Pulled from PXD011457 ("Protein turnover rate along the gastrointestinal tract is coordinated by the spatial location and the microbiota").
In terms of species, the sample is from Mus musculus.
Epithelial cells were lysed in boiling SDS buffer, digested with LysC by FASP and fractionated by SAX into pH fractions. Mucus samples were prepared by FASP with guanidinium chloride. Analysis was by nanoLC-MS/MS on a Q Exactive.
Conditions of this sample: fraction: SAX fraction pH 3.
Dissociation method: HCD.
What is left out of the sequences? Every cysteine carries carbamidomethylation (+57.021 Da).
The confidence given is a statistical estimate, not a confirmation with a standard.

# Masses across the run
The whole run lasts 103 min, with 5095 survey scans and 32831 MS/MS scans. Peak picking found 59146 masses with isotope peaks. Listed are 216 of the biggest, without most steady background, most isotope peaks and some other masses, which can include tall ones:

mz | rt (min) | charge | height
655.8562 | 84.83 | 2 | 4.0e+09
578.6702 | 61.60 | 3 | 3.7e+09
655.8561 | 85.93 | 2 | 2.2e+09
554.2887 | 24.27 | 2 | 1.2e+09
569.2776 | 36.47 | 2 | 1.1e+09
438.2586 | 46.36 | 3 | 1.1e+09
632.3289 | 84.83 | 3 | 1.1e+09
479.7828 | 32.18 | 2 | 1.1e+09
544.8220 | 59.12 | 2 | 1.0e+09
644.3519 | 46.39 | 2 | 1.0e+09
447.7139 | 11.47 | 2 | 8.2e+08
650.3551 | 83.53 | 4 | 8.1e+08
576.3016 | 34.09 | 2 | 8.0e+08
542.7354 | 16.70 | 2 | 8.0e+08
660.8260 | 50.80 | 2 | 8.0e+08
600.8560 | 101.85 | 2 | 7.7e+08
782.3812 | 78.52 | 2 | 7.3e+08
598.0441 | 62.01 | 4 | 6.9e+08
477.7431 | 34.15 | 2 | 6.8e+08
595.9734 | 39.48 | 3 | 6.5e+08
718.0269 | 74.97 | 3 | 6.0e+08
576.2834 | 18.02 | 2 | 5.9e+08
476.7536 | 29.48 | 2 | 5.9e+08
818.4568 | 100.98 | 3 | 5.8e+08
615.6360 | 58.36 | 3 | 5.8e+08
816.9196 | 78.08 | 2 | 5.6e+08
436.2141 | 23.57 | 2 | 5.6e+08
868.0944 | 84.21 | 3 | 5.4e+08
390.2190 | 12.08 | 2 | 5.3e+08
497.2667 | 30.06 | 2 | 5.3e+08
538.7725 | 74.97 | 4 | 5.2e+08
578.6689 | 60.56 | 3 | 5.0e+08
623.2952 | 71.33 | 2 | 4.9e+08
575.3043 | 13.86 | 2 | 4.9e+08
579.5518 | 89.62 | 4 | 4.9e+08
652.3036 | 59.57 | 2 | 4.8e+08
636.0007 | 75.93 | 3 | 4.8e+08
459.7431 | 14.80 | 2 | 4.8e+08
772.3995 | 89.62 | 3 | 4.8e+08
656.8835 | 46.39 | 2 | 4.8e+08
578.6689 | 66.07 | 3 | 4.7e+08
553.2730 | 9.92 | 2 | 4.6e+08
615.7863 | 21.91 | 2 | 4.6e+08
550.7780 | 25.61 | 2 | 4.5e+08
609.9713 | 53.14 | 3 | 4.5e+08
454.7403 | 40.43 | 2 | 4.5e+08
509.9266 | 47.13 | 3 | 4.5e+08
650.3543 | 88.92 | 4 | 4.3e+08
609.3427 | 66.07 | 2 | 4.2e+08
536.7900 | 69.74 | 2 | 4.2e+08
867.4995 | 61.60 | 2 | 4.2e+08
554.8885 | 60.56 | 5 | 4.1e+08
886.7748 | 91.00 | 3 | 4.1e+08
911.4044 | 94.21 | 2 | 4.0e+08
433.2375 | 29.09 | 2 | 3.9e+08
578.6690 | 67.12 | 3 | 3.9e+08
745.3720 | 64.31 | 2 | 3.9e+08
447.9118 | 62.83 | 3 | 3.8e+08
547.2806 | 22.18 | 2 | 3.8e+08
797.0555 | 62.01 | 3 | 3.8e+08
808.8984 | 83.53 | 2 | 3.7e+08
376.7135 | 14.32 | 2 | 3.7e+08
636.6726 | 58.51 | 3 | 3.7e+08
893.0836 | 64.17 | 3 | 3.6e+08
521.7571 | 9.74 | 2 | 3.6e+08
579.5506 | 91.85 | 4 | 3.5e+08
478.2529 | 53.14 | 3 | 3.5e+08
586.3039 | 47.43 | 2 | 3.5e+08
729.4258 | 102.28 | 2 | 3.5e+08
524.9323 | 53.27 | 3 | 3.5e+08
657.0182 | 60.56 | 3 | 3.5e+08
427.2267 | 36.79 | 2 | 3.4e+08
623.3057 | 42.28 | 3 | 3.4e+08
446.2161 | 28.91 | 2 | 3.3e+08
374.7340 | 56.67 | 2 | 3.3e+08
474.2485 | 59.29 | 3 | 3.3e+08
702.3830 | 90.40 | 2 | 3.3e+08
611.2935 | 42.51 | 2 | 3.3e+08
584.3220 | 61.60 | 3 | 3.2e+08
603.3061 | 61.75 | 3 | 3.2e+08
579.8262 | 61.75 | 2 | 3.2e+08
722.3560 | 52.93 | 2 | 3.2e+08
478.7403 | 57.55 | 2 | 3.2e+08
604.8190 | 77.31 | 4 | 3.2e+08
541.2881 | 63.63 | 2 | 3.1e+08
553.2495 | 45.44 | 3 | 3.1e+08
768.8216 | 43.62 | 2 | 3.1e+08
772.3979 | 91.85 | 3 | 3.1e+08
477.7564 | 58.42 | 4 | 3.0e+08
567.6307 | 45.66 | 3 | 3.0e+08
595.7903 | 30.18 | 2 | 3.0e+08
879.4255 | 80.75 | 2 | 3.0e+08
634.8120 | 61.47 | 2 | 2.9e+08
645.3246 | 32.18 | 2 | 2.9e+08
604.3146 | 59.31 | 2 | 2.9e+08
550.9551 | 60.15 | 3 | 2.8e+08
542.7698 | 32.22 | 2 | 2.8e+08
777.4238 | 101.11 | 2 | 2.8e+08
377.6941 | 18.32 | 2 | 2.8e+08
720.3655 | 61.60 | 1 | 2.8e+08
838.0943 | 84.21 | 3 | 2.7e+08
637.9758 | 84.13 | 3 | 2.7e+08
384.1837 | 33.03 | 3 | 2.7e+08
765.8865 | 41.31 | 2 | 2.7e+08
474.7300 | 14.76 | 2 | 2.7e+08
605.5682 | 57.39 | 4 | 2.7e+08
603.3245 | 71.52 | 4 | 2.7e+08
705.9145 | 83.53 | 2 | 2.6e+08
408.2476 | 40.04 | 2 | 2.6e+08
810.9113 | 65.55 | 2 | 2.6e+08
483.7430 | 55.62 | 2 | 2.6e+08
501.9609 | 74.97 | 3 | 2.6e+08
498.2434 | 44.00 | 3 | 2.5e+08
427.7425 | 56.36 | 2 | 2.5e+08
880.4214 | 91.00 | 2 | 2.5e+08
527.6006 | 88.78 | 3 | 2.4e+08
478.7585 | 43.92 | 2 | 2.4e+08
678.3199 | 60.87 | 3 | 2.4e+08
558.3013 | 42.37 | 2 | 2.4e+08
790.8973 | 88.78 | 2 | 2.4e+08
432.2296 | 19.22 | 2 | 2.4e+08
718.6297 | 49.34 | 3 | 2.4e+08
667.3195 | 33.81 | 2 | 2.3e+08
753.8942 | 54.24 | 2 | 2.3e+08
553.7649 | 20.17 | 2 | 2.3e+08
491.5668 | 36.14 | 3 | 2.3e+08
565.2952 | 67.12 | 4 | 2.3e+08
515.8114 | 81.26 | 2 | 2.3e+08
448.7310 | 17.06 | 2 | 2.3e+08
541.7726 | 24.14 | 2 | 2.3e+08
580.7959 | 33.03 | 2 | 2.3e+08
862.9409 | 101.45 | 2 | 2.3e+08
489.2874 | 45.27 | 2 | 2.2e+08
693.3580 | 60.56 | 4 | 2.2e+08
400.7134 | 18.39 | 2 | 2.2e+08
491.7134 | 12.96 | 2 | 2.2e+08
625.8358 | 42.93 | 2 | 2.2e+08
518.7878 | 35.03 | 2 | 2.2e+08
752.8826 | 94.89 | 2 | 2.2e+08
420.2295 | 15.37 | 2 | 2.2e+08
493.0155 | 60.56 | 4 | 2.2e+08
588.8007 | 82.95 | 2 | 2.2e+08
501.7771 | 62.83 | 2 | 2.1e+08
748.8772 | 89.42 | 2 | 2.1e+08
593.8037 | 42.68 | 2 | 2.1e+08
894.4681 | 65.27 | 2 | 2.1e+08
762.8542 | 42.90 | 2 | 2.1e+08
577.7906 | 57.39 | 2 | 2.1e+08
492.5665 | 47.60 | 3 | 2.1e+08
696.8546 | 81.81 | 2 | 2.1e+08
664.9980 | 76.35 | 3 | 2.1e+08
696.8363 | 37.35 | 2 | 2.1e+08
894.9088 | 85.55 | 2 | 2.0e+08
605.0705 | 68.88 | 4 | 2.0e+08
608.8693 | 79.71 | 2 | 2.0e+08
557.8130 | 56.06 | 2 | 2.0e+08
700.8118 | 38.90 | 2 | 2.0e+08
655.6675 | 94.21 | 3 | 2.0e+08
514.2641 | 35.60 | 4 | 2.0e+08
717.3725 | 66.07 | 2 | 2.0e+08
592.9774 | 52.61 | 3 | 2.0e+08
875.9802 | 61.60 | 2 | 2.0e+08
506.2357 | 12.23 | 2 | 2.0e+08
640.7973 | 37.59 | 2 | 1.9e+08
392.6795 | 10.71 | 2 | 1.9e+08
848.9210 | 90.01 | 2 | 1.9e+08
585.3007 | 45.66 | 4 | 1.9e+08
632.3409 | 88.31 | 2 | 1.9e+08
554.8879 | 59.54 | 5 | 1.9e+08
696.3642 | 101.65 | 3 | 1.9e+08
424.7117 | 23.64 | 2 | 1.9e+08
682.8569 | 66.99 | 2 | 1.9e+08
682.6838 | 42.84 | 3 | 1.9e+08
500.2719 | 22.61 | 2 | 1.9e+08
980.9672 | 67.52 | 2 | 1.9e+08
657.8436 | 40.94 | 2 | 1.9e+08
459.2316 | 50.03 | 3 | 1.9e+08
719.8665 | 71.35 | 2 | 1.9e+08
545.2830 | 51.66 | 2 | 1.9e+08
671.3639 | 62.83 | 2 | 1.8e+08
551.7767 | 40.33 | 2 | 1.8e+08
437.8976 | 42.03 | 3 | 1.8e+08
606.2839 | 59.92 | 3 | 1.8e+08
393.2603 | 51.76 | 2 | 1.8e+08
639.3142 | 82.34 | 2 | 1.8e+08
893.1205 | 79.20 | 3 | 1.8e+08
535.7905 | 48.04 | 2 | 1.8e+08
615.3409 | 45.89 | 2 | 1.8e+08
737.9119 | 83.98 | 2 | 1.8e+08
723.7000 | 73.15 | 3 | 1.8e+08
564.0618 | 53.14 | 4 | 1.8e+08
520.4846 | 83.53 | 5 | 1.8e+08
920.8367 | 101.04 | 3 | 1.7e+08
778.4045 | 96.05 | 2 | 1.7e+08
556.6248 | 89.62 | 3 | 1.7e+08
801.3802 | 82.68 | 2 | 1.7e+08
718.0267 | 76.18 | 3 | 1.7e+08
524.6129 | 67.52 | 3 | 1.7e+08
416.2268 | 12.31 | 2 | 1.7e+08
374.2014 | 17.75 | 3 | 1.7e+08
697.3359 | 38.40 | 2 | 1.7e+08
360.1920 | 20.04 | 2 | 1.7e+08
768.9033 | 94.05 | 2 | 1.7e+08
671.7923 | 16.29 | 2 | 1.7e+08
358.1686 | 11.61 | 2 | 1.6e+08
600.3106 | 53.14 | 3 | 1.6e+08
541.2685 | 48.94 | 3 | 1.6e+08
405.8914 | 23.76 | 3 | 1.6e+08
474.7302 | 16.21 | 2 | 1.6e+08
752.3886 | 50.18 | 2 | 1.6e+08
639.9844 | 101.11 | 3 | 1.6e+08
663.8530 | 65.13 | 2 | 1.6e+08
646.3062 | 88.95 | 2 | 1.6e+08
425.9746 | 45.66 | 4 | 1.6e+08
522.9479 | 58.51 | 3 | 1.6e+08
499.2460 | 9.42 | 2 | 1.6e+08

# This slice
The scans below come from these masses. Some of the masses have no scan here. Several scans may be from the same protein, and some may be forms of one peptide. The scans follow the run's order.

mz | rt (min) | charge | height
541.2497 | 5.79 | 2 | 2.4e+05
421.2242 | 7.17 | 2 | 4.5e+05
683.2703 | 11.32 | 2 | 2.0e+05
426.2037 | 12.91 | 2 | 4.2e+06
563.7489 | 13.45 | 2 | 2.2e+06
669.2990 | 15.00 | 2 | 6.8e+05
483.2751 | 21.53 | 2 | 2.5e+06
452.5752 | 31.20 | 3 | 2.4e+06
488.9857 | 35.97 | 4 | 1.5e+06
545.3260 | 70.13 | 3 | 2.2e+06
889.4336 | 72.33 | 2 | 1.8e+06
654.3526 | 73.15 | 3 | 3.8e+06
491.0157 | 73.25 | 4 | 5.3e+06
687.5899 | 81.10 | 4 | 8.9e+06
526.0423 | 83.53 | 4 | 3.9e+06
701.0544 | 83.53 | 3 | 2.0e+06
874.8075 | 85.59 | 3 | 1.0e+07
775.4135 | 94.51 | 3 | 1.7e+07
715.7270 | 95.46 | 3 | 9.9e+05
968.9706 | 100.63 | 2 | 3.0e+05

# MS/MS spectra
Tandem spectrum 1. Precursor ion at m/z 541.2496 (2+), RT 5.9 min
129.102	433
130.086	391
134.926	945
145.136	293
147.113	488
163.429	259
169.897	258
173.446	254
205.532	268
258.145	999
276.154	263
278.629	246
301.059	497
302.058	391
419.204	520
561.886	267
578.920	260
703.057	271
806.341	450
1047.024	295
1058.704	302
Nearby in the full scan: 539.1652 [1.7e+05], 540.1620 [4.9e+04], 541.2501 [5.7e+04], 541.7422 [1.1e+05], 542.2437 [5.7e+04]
Best hit: unknown

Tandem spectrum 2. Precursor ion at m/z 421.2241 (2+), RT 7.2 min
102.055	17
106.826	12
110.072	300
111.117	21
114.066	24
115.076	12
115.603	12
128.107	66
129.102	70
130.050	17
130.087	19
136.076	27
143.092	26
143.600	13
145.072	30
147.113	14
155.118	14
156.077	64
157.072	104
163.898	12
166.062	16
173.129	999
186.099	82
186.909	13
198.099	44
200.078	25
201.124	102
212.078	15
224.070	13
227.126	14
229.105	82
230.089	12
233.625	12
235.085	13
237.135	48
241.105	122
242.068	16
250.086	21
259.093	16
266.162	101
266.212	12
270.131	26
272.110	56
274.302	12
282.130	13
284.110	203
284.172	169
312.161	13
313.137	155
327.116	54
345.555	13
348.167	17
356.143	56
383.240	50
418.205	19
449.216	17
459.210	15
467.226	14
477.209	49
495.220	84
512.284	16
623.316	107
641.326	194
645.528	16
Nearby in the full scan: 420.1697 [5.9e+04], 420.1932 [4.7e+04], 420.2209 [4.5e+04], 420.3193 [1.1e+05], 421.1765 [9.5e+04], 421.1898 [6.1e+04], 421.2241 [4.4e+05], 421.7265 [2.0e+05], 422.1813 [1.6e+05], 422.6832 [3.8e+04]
Best hit: SIEEVHK [very high]
Annotation:
102.055	imm E
110.072	imm H
129.102	y1-H2O
130.087	y1-NH3
147.113	y1
173.129	a2
201.124	b2
237.135	internal VH
259.093	internal EE
266.162	y2-H2O
284.172	y2
348.167	b6(2+)
383.240	y3
459.210	b4
495.220	internal EEVH
512.284	y4
623.316	y5-H2O
641.326	y5

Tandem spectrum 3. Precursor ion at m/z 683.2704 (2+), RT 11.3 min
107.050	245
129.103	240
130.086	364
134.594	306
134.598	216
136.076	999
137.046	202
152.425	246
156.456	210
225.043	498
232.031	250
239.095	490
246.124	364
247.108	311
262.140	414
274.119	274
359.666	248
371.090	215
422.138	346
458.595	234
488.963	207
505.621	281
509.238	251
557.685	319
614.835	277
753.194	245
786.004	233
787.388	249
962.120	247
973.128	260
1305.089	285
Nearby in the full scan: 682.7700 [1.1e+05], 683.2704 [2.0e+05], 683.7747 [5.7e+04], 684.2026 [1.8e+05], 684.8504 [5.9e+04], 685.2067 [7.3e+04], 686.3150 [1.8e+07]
Best hit: CEGRCPCPSDK [low]
Annotation:
129.103	y1-H2O
130.086	y1-NH3
262.140	y2

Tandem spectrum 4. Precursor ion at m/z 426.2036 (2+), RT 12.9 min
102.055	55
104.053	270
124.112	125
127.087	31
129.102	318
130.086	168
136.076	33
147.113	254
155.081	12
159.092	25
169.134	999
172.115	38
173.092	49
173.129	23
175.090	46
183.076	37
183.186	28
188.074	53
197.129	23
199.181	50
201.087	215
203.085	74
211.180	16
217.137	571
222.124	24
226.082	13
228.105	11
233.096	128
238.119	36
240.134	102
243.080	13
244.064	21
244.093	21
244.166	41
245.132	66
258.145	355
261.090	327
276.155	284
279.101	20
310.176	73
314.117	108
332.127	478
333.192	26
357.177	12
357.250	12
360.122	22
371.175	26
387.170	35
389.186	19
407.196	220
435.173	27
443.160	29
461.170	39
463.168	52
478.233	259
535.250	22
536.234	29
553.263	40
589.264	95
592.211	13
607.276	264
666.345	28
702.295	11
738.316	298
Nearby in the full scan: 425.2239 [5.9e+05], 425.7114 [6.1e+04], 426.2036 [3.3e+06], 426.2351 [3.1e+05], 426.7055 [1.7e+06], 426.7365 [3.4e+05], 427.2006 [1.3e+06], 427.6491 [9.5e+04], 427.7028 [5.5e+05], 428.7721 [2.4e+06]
Best hit: IMEAMEK [very high]
Annotation:
102.055	imm E
104.053	imm M
129.102	y1-H2O
130.086	y1-NH3
147.113	y1
173.092	internal EA-CO
175.090	internal AM-CO
183.076	internal EA-H2O
201.087	internal EA
203.085	internal AM
217.137	a2
233.096	internal ME-CO
243.080	internal ME-H2O
245.132	b2
258.145	y2-H2O
261.090	internal ME
276.155	y2
314.117	internal MEA-H2O
332.127	internal MEA
389.186	y3-H2O
407.196	y3
461.170	internal EAME
463.168	internal MEAM
478.233	y4
589.264	y5-H2O
607.276	y5
738.316	y6

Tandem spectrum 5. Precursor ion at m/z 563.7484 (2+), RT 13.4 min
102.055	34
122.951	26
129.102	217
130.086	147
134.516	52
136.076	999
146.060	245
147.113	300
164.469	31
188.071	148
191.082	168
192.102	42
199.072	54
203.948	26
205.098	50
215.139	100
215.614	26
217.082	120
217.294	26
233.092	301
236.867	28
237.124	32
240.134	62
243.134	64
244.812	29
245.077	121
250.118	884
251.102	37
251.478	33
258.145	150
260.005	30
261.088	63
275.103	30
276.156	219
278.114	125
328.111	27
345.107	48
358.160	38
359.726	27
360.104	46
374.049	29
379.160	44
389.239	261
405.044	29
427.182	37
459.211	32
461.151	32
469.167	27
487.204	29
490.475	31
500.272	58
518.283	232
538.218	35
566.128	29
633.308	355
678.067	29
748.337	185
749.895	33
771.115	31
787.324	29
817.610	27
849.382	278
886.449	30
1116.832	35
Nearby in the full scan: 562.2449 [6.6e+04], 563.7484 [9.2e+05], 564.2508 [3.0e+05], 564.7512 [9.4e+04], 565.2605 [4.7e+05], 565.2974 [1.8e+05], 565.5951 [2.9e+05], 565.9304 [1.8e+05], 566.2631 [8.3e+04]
Best hit: GGYDLESEEK [high]
Annotation:
102.055	imm E
129.102	y1-H2O
130.086	y1-NH3
136.076	imm Y
147.113	y1
199.072	internal ES-H2O
215.139	internal LE-CO
217.082	internal ES
243.134	internal LE
250.118	a3
258.145	y2-H2O
276.156	y2
278.114	b3
358.160	internal DLE
459.211	internal LESE
849.382	y7

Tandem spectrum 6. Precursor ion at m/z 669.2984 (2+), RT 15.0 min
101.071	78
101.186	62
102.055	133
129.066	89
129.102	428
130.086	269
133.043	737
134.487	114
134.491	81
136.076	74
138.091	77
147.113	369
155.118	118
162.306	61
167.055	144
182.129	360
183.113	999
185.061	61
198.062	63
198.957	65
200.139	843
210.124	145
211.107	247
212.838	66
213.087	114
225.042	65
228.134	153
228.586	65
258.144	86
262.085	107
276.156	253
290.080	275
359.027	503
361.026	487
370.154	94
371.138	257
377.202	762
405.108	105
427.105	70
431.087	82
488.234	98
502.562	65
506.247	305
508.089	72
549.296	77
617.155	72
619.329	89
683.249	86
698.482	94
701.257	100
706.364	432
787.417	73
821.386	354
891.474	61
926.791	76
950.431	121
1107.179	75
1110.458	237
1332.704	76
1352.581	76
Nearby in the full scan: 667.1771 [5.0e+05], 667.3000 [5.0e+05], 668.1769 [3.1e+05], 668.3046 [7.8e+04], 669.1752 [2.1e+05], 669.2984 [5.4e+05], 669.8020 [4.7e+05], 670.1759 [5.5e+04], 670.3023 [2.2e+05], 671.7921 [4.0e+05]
Best hit: QVCEDSLETEK [very high]
Annotation:
101.071	a1
102.055	imm E
129.102	y1-H2O
130.086	y1-NH3
133.043	imm C(cam)
147.113	y1
200.139	a2
210.124	b2-H2O
211.107	b2-NH3
228.134	b2
258.144	y2-H2O
262.085	internal CE-CO
276.156	y2
290.080	internal CE
370.154	b3-H2O
371.138	b3-NH3
377.202	y3
405.108	internal CED
488.234	y4-H2O
506.247	y4
619.329	y5
701.257	b6-H2O
706.364	y6
821.386	y7
950.431	y8
1110.458	y9

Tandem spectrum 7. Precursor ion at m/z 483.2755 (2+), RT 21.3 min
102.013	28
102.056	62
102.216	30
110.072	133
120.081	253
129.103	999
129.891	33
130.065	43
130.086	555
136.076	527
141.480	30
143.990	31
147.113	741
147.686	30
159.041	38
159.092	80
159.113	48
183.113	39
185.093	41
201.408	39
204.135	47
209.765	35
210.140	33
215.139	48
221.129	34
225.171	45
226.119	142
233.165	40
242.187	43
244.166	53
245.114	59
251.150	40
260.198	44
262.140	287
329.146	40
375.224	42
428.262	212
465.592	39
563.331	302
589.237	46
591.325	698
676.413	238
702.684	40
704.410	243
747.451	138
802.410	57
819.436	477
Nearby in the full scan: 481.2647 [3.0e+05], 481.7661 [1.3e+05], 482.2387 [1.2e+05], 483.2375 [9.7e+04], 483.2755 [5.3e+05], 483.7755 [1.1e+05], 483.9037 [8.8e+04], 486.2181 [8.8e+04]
Best hit: WLKYLDK [moderate]
Annotation:
129.103	y1-H2O
130.086	y1-NH3
136.076	imm Y
147.113	y1
159.092	imm W
242.187	internal LK
245.114	y2-NH3
262.140	y2
375.224	y3
428.262	b3
563.331	a4
591.325	b4
676.413	a5
704.410	b5
802.410	b6-NH3
819.436	b6

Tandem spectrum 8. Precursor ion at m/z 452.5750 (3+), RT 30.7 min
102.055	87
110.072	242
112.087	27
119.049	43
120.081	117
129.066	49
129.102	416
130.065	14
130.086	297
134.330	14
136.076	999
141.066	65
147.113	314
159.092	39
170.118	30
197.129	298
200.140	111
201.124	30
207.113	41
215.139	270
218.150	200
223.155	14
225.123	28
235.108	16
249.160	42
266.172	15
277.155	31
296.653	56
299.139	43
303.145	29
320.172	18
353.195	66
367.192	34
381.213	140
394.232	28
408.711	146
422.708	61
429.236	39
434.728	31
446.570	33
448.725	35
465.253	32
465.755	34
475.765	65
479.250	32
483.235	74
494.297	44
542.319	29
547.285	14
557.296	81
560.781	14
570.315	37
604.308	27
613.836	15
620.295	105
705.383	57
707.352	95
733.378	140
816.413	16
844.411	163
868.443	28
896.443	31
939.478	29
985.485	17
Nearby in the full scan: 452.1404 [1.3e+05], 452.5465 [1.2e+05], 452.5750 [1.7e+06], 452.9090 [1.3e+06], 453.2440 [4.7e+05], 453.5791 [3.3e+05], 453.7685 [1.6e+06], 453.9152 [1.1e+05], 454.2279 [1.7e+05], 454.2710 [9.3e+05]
Best hit: ELYYRHIYAK [very high]
Annotation:
102.055	a1
110.072	imm H
112.087	imm R-NH3
129.102	y1-H2O
130.086	y1-NH3
136.076	imm Y
147.113	y1
200.140	y2-H2O
201.124	y2-NH3
207.113	internal YA-CO
215.139	a2
218.150	y2
225.123	b2-H2O
235.108	internal YA
249.160	internal LY-CO
277.155	internal LY
320.172	internal YR
381.213	y3
394.232	y6(2+)
422.708	b6-H2O(2+)
446.570	p-H2O(3+)
475.765	y7(2+)
479.250	b7-H2O(2+)
483.235	internal YYR
494.297	y4
557.296	y8(2+)
560.781	b8-H2O(2+)
570.315	internal YRHI
613.836	y9(2+)
620.295	internal YYRH
707.352	b5-H2O
844.411	b6-H2O

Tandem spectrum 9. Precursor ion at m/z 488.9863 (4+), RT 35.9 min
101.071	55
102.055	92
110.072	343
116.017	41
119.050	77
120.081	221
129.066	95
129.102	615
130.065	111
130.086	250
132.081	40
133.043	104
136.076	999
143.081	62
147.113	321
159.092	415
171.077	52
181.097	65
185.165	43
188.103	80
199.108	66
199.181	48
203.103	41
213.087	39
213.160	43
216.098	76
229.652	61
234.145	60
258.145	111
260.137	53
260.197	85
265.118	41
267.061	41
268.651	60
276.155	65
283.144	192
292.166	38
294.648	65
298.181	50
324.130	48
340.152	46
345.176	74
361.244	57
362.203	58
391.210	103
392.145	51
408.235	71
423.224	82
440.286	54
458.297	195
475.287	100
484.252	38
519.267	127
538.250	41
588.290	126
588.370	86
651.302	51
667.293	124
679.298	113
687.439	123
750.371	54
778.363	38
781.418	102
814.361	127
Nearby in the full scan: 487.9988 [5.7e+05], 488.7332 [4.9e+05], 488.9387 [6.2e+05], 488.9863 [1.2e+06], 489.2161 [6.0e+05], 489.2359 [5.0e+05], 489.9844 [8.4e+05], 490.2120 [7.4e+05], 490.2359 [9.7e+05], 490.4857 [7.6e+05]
Best hit: NTEYKGEYWADHPTIK via the M+1 peak [very high]
Annotation:
102.055	imm E
110.072	imm H
129.102	y1-H2O
130.086	y1-NH3
136.076	imm Y
147.113	y1
159.092	imm W
181.097	internal PT-H2O
188.103	a2
199.108	internal PT
216.098	b2
229.652	y4(2+)
260.197	y2
292.166	internal YK
298.181	y5(2+)
324.130	internal ADH
361.244	y3
391.210	y7(2+)
440.286	y4-H2O
458.297	y4
484.252	y8(2+)
781.418	y7

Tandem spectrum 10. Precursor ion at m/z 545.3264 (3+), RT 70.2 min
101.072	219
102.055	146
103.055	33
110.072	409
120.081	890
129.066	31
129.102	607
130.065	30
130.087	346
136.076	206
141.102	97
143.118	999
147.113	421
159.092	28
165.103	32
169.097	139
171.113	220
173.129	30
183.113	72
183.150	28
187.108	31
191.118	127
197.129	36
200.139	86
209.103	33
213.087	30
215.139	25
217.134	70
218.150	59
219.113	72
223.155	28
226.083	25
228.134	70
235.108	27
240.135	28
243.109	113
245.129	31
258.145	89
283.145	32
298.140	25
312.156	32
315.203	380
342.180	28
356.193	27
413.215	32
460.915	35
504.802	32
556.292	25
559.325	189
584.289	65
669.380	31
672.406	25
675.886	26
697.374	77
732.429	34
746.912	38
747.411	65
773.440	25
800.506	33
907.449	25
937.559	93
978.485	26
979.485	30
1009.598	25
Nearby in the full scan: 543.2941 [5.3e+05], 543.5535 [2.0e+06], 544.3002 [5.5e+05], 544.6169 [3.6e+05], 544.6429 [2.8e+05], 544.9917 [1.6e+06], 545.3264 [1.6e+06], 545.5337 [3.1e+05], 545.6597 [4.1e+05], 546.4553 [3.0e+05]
Best hit: GILNQVAHKLPFPAK via the M+1 peak [high]
Annotation:
101.072	imm Q
110.072	imm H
120.081	imm F
129.102	y1-H2O
130.087	y1-NH3
141.102	internal PA-CO
143.118	a2
147.113	y1
169.097	internal PA
171.113	b2
200.139	y2-H2O
209.103	internal AH
217.134	internal PF-CO
218.150	y2
228.134	internal LN
243.109	internal NQ
245.129	internal PF
315.203	y3
342.180	internal NQV
356.193	internal LNQ
413.215	internal NQVA
504.802	y9(2+)
559.325	y5
672.406	y6
800.506	y7
937.559	y8

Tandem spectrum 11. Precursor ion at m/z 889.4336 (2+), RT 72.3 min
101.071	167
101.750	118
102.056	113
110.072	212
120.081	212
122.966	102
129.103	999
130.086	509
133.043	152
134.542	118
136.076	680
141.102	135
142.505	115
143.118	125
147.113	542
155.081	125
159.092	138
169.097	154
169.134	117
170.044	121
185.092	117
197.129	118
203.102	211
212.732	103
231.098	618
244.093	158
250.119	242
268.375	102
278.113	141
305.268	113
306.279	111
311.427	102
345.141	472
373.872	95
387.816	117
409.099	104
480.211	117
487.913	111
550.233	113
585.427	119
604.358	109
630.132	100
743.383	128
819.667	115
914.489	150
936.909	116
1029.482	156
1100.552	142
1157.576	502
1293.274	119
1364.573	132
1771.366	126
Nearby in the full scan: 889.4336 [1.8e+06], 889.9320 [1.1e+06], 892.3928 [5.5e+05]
Best hit: TENYLGGEYFARMVK [very high]
Annotation:
102.056	imm E
120.081	imm F
129.103	y1-H2O
130.086	y1-NH3
136.076	imm Y
147.113	y1
203.102	a2
231.098	b2
244.093	internal EN
250.119	internal NY-CO
278.113	internal NY
345.141	b3
604.358	y5
914.489	y7
1100.552	y9
1157.576	y10

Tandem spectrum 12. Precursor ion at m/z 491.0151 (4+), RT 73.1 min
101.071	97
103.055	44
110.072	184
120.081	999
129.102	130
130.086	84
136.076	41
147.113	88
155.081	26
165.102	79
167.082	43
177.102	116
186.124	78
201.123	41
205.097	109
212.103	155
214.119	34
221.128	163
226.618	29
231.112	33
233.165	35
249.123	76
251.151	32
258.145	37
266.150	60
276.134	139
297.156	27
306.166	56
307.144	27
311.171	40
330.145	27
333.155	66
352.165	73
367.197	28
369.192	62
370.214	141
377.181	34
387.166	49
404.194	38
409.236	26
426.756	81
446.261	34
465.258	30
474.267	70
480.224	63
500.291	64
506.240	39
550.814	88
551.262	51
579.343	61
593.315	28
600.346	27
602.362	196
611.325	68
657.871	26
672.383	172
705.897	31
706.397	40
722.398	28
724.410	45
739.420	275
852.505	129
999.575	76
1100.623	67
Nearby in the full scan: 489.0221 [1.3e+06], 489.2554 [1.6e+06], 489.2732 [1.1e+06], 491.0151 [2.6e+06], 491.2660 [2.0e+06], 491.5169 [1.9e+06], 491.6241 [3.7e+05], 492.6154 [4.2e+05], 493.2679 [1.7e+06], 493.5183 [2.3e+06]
Best hit: FGFQAPNVTFLHGRIEK [very high]
Annotation:
101.071	imm Q
110.072	imm H
120.081	imm F
129.102	y1-H2O
130.086	y1-NH3
147.113	y1
177.102	a2
186.124	internal NV-CO
201.123	internal VT
205.097	b2
212.103	internal PN
214.119	internal NV
221.128	internal TF-CO
231.112	internal TF-H2O
249.123	internal TF
251.151	internal LH
258.145	y2-H2O
276.134	internal FQ
297.156	internal QAP
311.171	internal PNV
333.155	internal GFQ
352.165	b3
370.214	y6(2+)
404.194	internal GFQA
426.756	y7(2+)
480.224	b4
500.291	y8(2+)
550.814	y9(2+)
551.262	b5
600.346	y10(2+)
602.362	y5
705.897	y12(2+)
706.397	y12(2+) 13C
722.398	y6-NH3
739.420	y6
852.505	y7
999.575	y8
1100.623	y9

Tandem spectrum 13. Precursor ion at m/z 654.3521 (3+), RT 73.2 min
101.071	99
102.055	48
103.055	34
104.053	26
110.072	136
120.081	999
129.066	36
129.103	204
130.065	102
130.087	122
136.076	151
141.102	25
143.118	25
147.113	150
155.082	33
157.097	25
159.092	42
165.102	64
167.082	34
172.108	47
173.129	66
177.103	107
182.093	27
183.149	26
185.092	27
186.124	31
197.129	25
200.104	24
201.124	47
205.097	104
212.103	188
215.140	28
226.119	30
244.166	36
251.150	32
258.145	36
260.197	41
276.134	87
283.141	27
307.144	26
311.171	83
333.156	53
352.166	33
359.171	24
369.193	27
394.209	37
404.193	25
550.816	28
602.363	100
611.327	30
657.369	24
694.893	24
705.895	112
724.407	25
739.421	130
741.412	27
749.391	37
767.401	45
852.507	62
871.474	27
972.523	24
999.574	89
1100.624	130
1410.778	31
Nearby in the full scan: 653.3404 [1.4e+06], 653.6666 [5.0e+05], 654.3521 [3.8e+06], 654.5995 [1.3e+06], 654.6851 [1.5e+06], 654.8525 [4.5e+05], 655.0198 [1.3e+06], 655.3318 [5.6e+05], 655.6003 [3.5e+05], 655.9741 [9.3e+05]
The same neutral mass as scan 12, at another charge and at about the same time. The peaks in common include that scan's y1, y5, y6, y7, y8, y9, y9(2+) and y12(2+).
Best hit: FGFQAPNVTFLHGRIEK [very high]
Annotation:
101.071	imm Q
102.055	imm E
110.072	imm H
120.081	imm F
129.103	y1-H2O
130.087	y1-NH3
147.113	y1
172.108	internal QA-CO
173.129	internal VT-CO
177.103	a2
200.104	internal QA
201.124	internal VT
205.097	b2
212.103	internal PN
251.150	internal LH
258.145	y2-H2O
276.134	internal FQ
283.141	internal APN
311.171	internal PNV
333.156	internal GFQ
352.166	b3
404.193	internal GFQA
550.816	y9(2+)
602.363	y5
657.369	y11(2+)
705.895	y12(2+)
739.421	y6
741.412	y13(2+)
852.507	y7
999.574	y8
1100.624	y9
1410.778	y12

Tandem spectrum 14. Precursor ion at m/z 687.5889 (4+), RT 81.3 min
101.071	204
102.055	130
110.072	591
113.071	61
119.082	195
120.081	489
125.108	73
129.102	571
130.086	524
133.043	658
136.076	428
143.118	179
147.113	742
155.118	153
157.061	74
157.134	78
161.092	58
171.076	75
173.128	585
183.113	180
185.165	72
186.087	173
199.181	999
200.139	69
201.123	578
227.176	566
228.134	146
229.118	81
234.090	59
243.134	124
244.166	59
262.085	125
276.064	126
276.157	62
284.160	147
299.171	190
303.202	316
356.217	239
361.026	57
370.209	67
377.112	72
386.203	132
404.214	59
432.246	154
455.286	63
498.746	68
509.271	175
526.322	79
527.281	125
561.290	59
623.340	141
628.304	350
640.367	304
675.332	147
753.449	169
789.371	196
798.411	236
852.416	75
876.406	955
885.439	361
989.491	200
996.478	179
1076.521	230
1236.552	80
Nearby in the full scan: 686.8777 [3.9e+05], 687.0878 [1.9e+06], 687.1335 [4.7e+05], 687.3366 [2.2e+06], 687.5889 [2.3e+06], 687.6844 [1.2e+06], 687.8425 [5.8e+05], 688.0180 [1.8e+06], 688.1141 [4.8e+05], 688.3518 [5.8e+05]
Best hit: LSTCDLCEIARNSVLQSGLSHQEK via the M+2 peak [high]
Annotation:
101.071	imm Q
102.055	imm E
110.072	imm H
129.102	y1-H2O
130.086	y1-NH3
133.043	imm C(cam)
147.113	y1
173.128	a2
183.113	b2-H2O
201.123	b2
276.157	y2
284.160	b3-H2O
377.112	internal TCD
386.203	y3-H2O
404.214	y3
498.746	y9-NH3(2+)
628.304	y5
798.411	y7
885.439	y8
996.478	y9-NH3

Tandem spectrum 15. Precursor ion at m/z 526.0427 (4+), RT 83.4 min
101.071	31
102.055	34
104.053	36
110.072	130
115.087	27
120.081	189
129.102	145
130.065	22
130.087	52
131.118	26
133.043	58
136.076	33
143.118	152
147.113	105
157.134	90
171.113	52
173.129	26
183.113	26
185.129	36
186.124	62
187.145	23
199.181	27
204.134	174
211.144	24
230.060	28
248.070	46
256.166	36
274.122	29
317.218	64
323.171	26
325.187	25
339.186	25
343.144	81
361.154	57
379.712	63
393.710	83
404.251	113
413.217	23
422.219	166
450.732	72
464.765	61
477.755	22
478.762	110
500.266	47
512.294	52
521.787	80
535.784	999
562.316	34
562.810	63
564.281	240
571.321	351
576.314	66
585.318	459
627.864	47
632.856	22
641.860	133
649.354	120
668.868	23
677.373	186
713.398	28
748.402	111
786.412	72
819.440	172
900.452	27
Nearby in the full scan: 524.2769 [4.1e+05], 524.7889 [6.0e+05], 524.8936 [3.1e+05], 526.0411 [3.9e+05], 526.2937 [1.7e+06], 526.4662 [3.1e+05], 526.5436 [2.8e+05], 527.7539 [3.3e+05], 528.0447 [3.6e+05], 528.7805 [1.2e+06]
Best hit: AVGQRHHGLNVLAALCSIGK [very high]
Annotation:
101.071	imm Q
110.072	imm H
129.102	y1-H2O
130.087	y1-NH3
133.043	imm C(cam)
143.118	a2
147.113	y1
157.134	internal LA-CO
171.113	b2
185.129	internal LA
186.124	y2-H2O
204.134	y2
230.060	internal CS-H2O
248.070	internal CS
256.166	internal LAA
274.122	internal LC
317.218	y3
339.186	y6(2+)
343.144	internal LCS-H2O
361.154	internal LCS
393.710	b7(2+)
404.251	y4
413.217	b8-H2O(2+)
422.219	b8(2+)
478.762	b9(2+)
512.294	b5
521.787	p-NH3(4+)
535.784	b10(2+)
564.281	y5
576.314	b11-H2O(2+)
585.318	b11(2+)
632.856	b12-H2O(2+)
641.860	b12(2+)
649.354	b6
668.868	b13-NH3(2+)
748.402	y7
786.412	b7
819.440	y8

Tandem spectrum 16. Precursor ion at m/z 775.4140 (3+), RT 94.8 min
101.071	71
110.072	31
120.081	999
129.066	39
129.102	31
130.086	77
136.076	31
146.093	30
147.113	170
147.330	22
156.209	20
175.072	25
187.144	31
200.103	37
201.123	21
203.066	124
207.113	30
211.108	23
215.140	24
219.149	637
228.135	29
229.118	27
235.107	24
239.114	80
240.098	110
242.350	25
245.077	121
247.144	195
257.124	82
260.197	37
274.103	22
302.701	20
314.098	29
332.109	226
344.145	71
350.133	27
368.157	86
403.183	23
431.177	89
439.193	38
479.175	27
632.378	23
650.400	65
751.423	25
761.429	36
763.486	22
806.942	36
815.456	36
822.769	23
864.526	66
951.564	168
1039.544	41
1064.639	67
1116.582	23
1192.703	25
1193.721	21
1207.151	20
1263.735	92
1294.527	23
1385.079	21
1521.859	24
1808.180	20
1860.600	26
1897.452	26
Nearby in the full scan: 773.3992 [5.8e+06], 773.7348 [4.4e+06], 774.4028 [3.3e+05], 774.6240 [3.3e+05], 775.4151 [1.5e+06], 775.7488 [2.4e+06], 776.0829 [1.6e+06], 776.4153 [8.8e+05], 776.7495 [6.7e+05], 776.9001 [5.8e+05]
Best hit: VFSDEVQQQAQLSTIRSFLK [very high]
Annotation:
101.071	imm Q
120.081	imm F
129.102	y1-H2O
130.086	y1-NH3
147.113	y1
175.072	internal SD-CO
187.144	internal TI-CO
200.103	internal QA
201.123	internal LS
203.066	internal SD
207.113	internal FS-CO
211.108	internal EV-H2O
215.140	internal TI
219.149	a2
228.135	internal VQ
229.118	internal EV
235.107	internal FS
245.077	internal DE
247.144	b2
257.124	internal QQ
260.197	y2
314.098	internal SDE-H2O
332.109	internal SDE
344.145	internal DEV
350.133	internal FSD
431.177	internal SDEV
479.175	internal FSDE
632.378	y11(2+)
650.400	y5
751.423	y13-H2O(2+)
763.486	y6
815.456	y14-H2O(2+)
864.526	y7
951.564	y8
1039.544	y18(2+)
1064.639	y9
1192.703	y10
1263.735	y11

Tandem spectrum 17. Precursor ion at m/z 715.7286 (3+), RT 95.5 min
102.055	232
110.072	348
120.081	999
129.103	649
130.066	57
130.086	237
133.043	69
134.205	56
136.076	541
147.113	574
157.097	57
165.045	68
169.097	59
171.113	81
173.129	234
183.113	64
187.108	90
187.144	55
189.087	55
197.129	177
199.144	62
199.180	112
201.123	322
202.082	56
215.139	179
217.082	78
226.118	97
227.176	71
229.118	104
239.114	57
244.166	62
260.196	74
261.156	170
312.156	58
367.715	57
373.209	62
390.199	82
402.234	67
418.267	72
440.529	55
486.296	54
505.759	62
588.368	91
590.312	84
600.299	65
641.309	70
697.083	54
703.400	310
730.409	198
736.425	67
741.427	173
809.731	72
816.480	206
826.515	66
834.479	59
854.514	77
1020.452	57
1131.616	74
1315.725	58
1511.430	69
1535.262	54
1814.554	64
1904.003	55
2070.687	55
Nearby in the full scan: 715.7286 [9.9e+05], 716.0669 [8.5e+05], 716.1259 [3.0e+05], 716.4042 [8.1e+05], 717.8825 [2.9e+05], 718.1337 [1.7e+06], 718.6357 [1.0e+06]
Best hit: IGFCPPRLVTADIITVENK via the M+2 peak [very high]
Annotation:
102.055	imm E
120.081	imm F
129.103	y1-H2O
130.086	y1-NH3
133.043	imm C(cam)
147.113	y1
171.113	b2
261.156	y2
390.199	y3
590.312	y5
703.400	y6
736.425	y13(2+)
816.480	y7

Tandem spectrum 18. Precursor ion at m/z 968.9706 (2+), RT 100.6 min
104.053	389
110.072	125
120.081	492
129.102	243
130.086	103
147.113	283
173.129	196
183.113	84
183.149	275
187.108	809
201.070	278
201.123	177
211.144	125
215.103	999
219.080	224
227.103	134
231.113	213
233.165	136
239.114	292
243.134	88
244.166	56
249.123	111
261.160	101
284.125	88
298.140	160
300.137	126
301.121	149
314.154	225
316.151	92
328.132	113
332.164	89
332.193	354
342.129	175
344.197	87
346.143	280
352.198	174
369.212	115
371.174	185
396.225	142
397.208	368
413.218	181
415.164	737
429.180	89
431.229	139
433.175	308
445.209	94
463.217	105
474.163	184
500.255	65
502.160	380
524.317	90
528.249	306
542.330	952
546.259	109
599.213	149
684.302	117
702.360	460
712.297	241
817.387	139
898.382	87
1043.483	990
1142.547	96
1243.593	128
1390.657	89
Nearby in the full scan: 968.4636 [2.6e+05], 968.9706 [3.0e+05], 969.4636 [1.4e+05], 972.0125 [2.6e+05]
Best hit: DVMSLFTVPEDCPIGQK via the M+1 peak [high]
Annotation:
104.053	imm M
120.081	imm F
129.102	y1-H2O
130.086	y1-NH3
147.113	y1
173.129	internal SL-CO
183.113	internal SL-H2O
183.149	internal PI-CO
187.108	a2
201.070	internal MS-H2O
201.123	internal SL
211.144	internal PI
215.103	b2
219.080	internal MS
227.103	internal PE
231.113	internal FT-H2O
233.165	internal LF-CO
249.123	internal FT
261.160	internal LF
314.154	internal MSL-H2O
328.132	b3-H2O
332.164	internal MSL
332.193	y3
342.129	internal PED
346.143	b3
371.174	internal CPI
396.225	internal PIGQ
415.164	b4-H2O
431.229	internal VMSL
433.175	b4
502.160	internal PEDC
528.249	b5-H2O
542.330	y5
546.259	b5
599.213	internal PEDCP
702.360	y6
712.297	internal PEDCPI
817.387	y7
1043.483	y9
1142.547	y10
1243.593	y11
1390.657	y12

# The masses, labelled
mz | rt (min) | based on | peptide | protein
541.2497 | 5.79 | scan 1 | unknown | -
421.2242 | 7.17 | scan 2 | SIEEVHK | Dtymk
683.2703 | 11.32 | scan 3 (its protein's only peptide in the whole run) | CEGRCPCPSDK (uncertain) | Spock3, if the peptide is right (rests on one peptide)
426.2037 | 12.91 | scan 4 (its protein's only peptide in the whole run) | IMEAMEK | Pin4 (rests on one peptide)
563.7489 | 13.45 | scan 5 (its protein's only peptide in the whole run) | GGYDLESEEK | Hbegf (rests on one peptide)
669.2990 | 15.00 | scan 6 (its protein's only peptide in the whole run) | QVCEDSLETEK | Toe1 (rests on one peptide)
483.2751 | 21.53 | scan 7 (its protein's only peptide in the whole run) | WLKYLDK (uncertain) | Mrnip, if the peptide is right (rests on one peptide)
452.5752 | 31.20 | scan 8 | ELYYRHIYAK | Eif3l
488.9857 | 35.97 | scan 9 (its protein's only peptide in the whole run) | NTEYKGEYWADHPTIK via the M+1 peak | Herc4 (rests on one peptide)
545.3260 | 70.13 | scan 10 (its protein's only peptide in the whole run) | GILNQVAHKLPFPAK via the M+1 peak | Mrpl16 (rests on one peptide)
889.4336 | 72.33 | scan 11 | TENYLGGEYFARMVK | Ampd3
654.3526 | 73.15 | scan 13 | FGFQAPNVTFLHGRIEK | As3mt
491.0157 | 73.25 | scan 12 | FGFQAPNVTFLHGRIEK | As3mt
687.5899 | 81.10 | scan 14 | LSTCDLCEIARNSVLQSGLSHQEK via the M+2 peak | Ampd3
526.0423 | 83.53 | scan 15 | AVGQRHHGLNVLAALCSIGK | Gsdmd
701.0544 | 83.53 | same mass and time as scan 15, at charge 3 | AVGQRHHGLNVLAALCSIGK | Gsdmd
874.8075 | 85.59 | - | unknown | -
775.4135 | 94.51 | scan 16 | VFSDEVQQQAQLSTIRSFLK | Eif3l
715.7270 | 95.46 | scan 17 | IGFCPPRLVTADIITVENK via the M+2 peak | As3mt
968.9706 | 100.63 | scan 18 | DVMSLFTVPEDCPIGQK via the M+1 peak | Ampd3

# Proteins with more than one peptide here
- Scans 8 and 16: 2 peptides of Eukaryotic translation initiation factor 3 subunit L (Eif3l, Q8QZY1). These scans cover residues 134-143 and 446-465 of its 564 residues.
- Scans 11, 14 and 18: 3 peptides of AMP deaminase 3 (Ampd3, O08739). These scans cover residues 36-52, 407-421 and 687-710 of its 766 residues.
- Scans 12, 13 and 17: 2 peptides of Arsenite methyltransferase (As3mt, Q91WU5). These scans cover residues 123-139 and 224-242 of its 376 residues.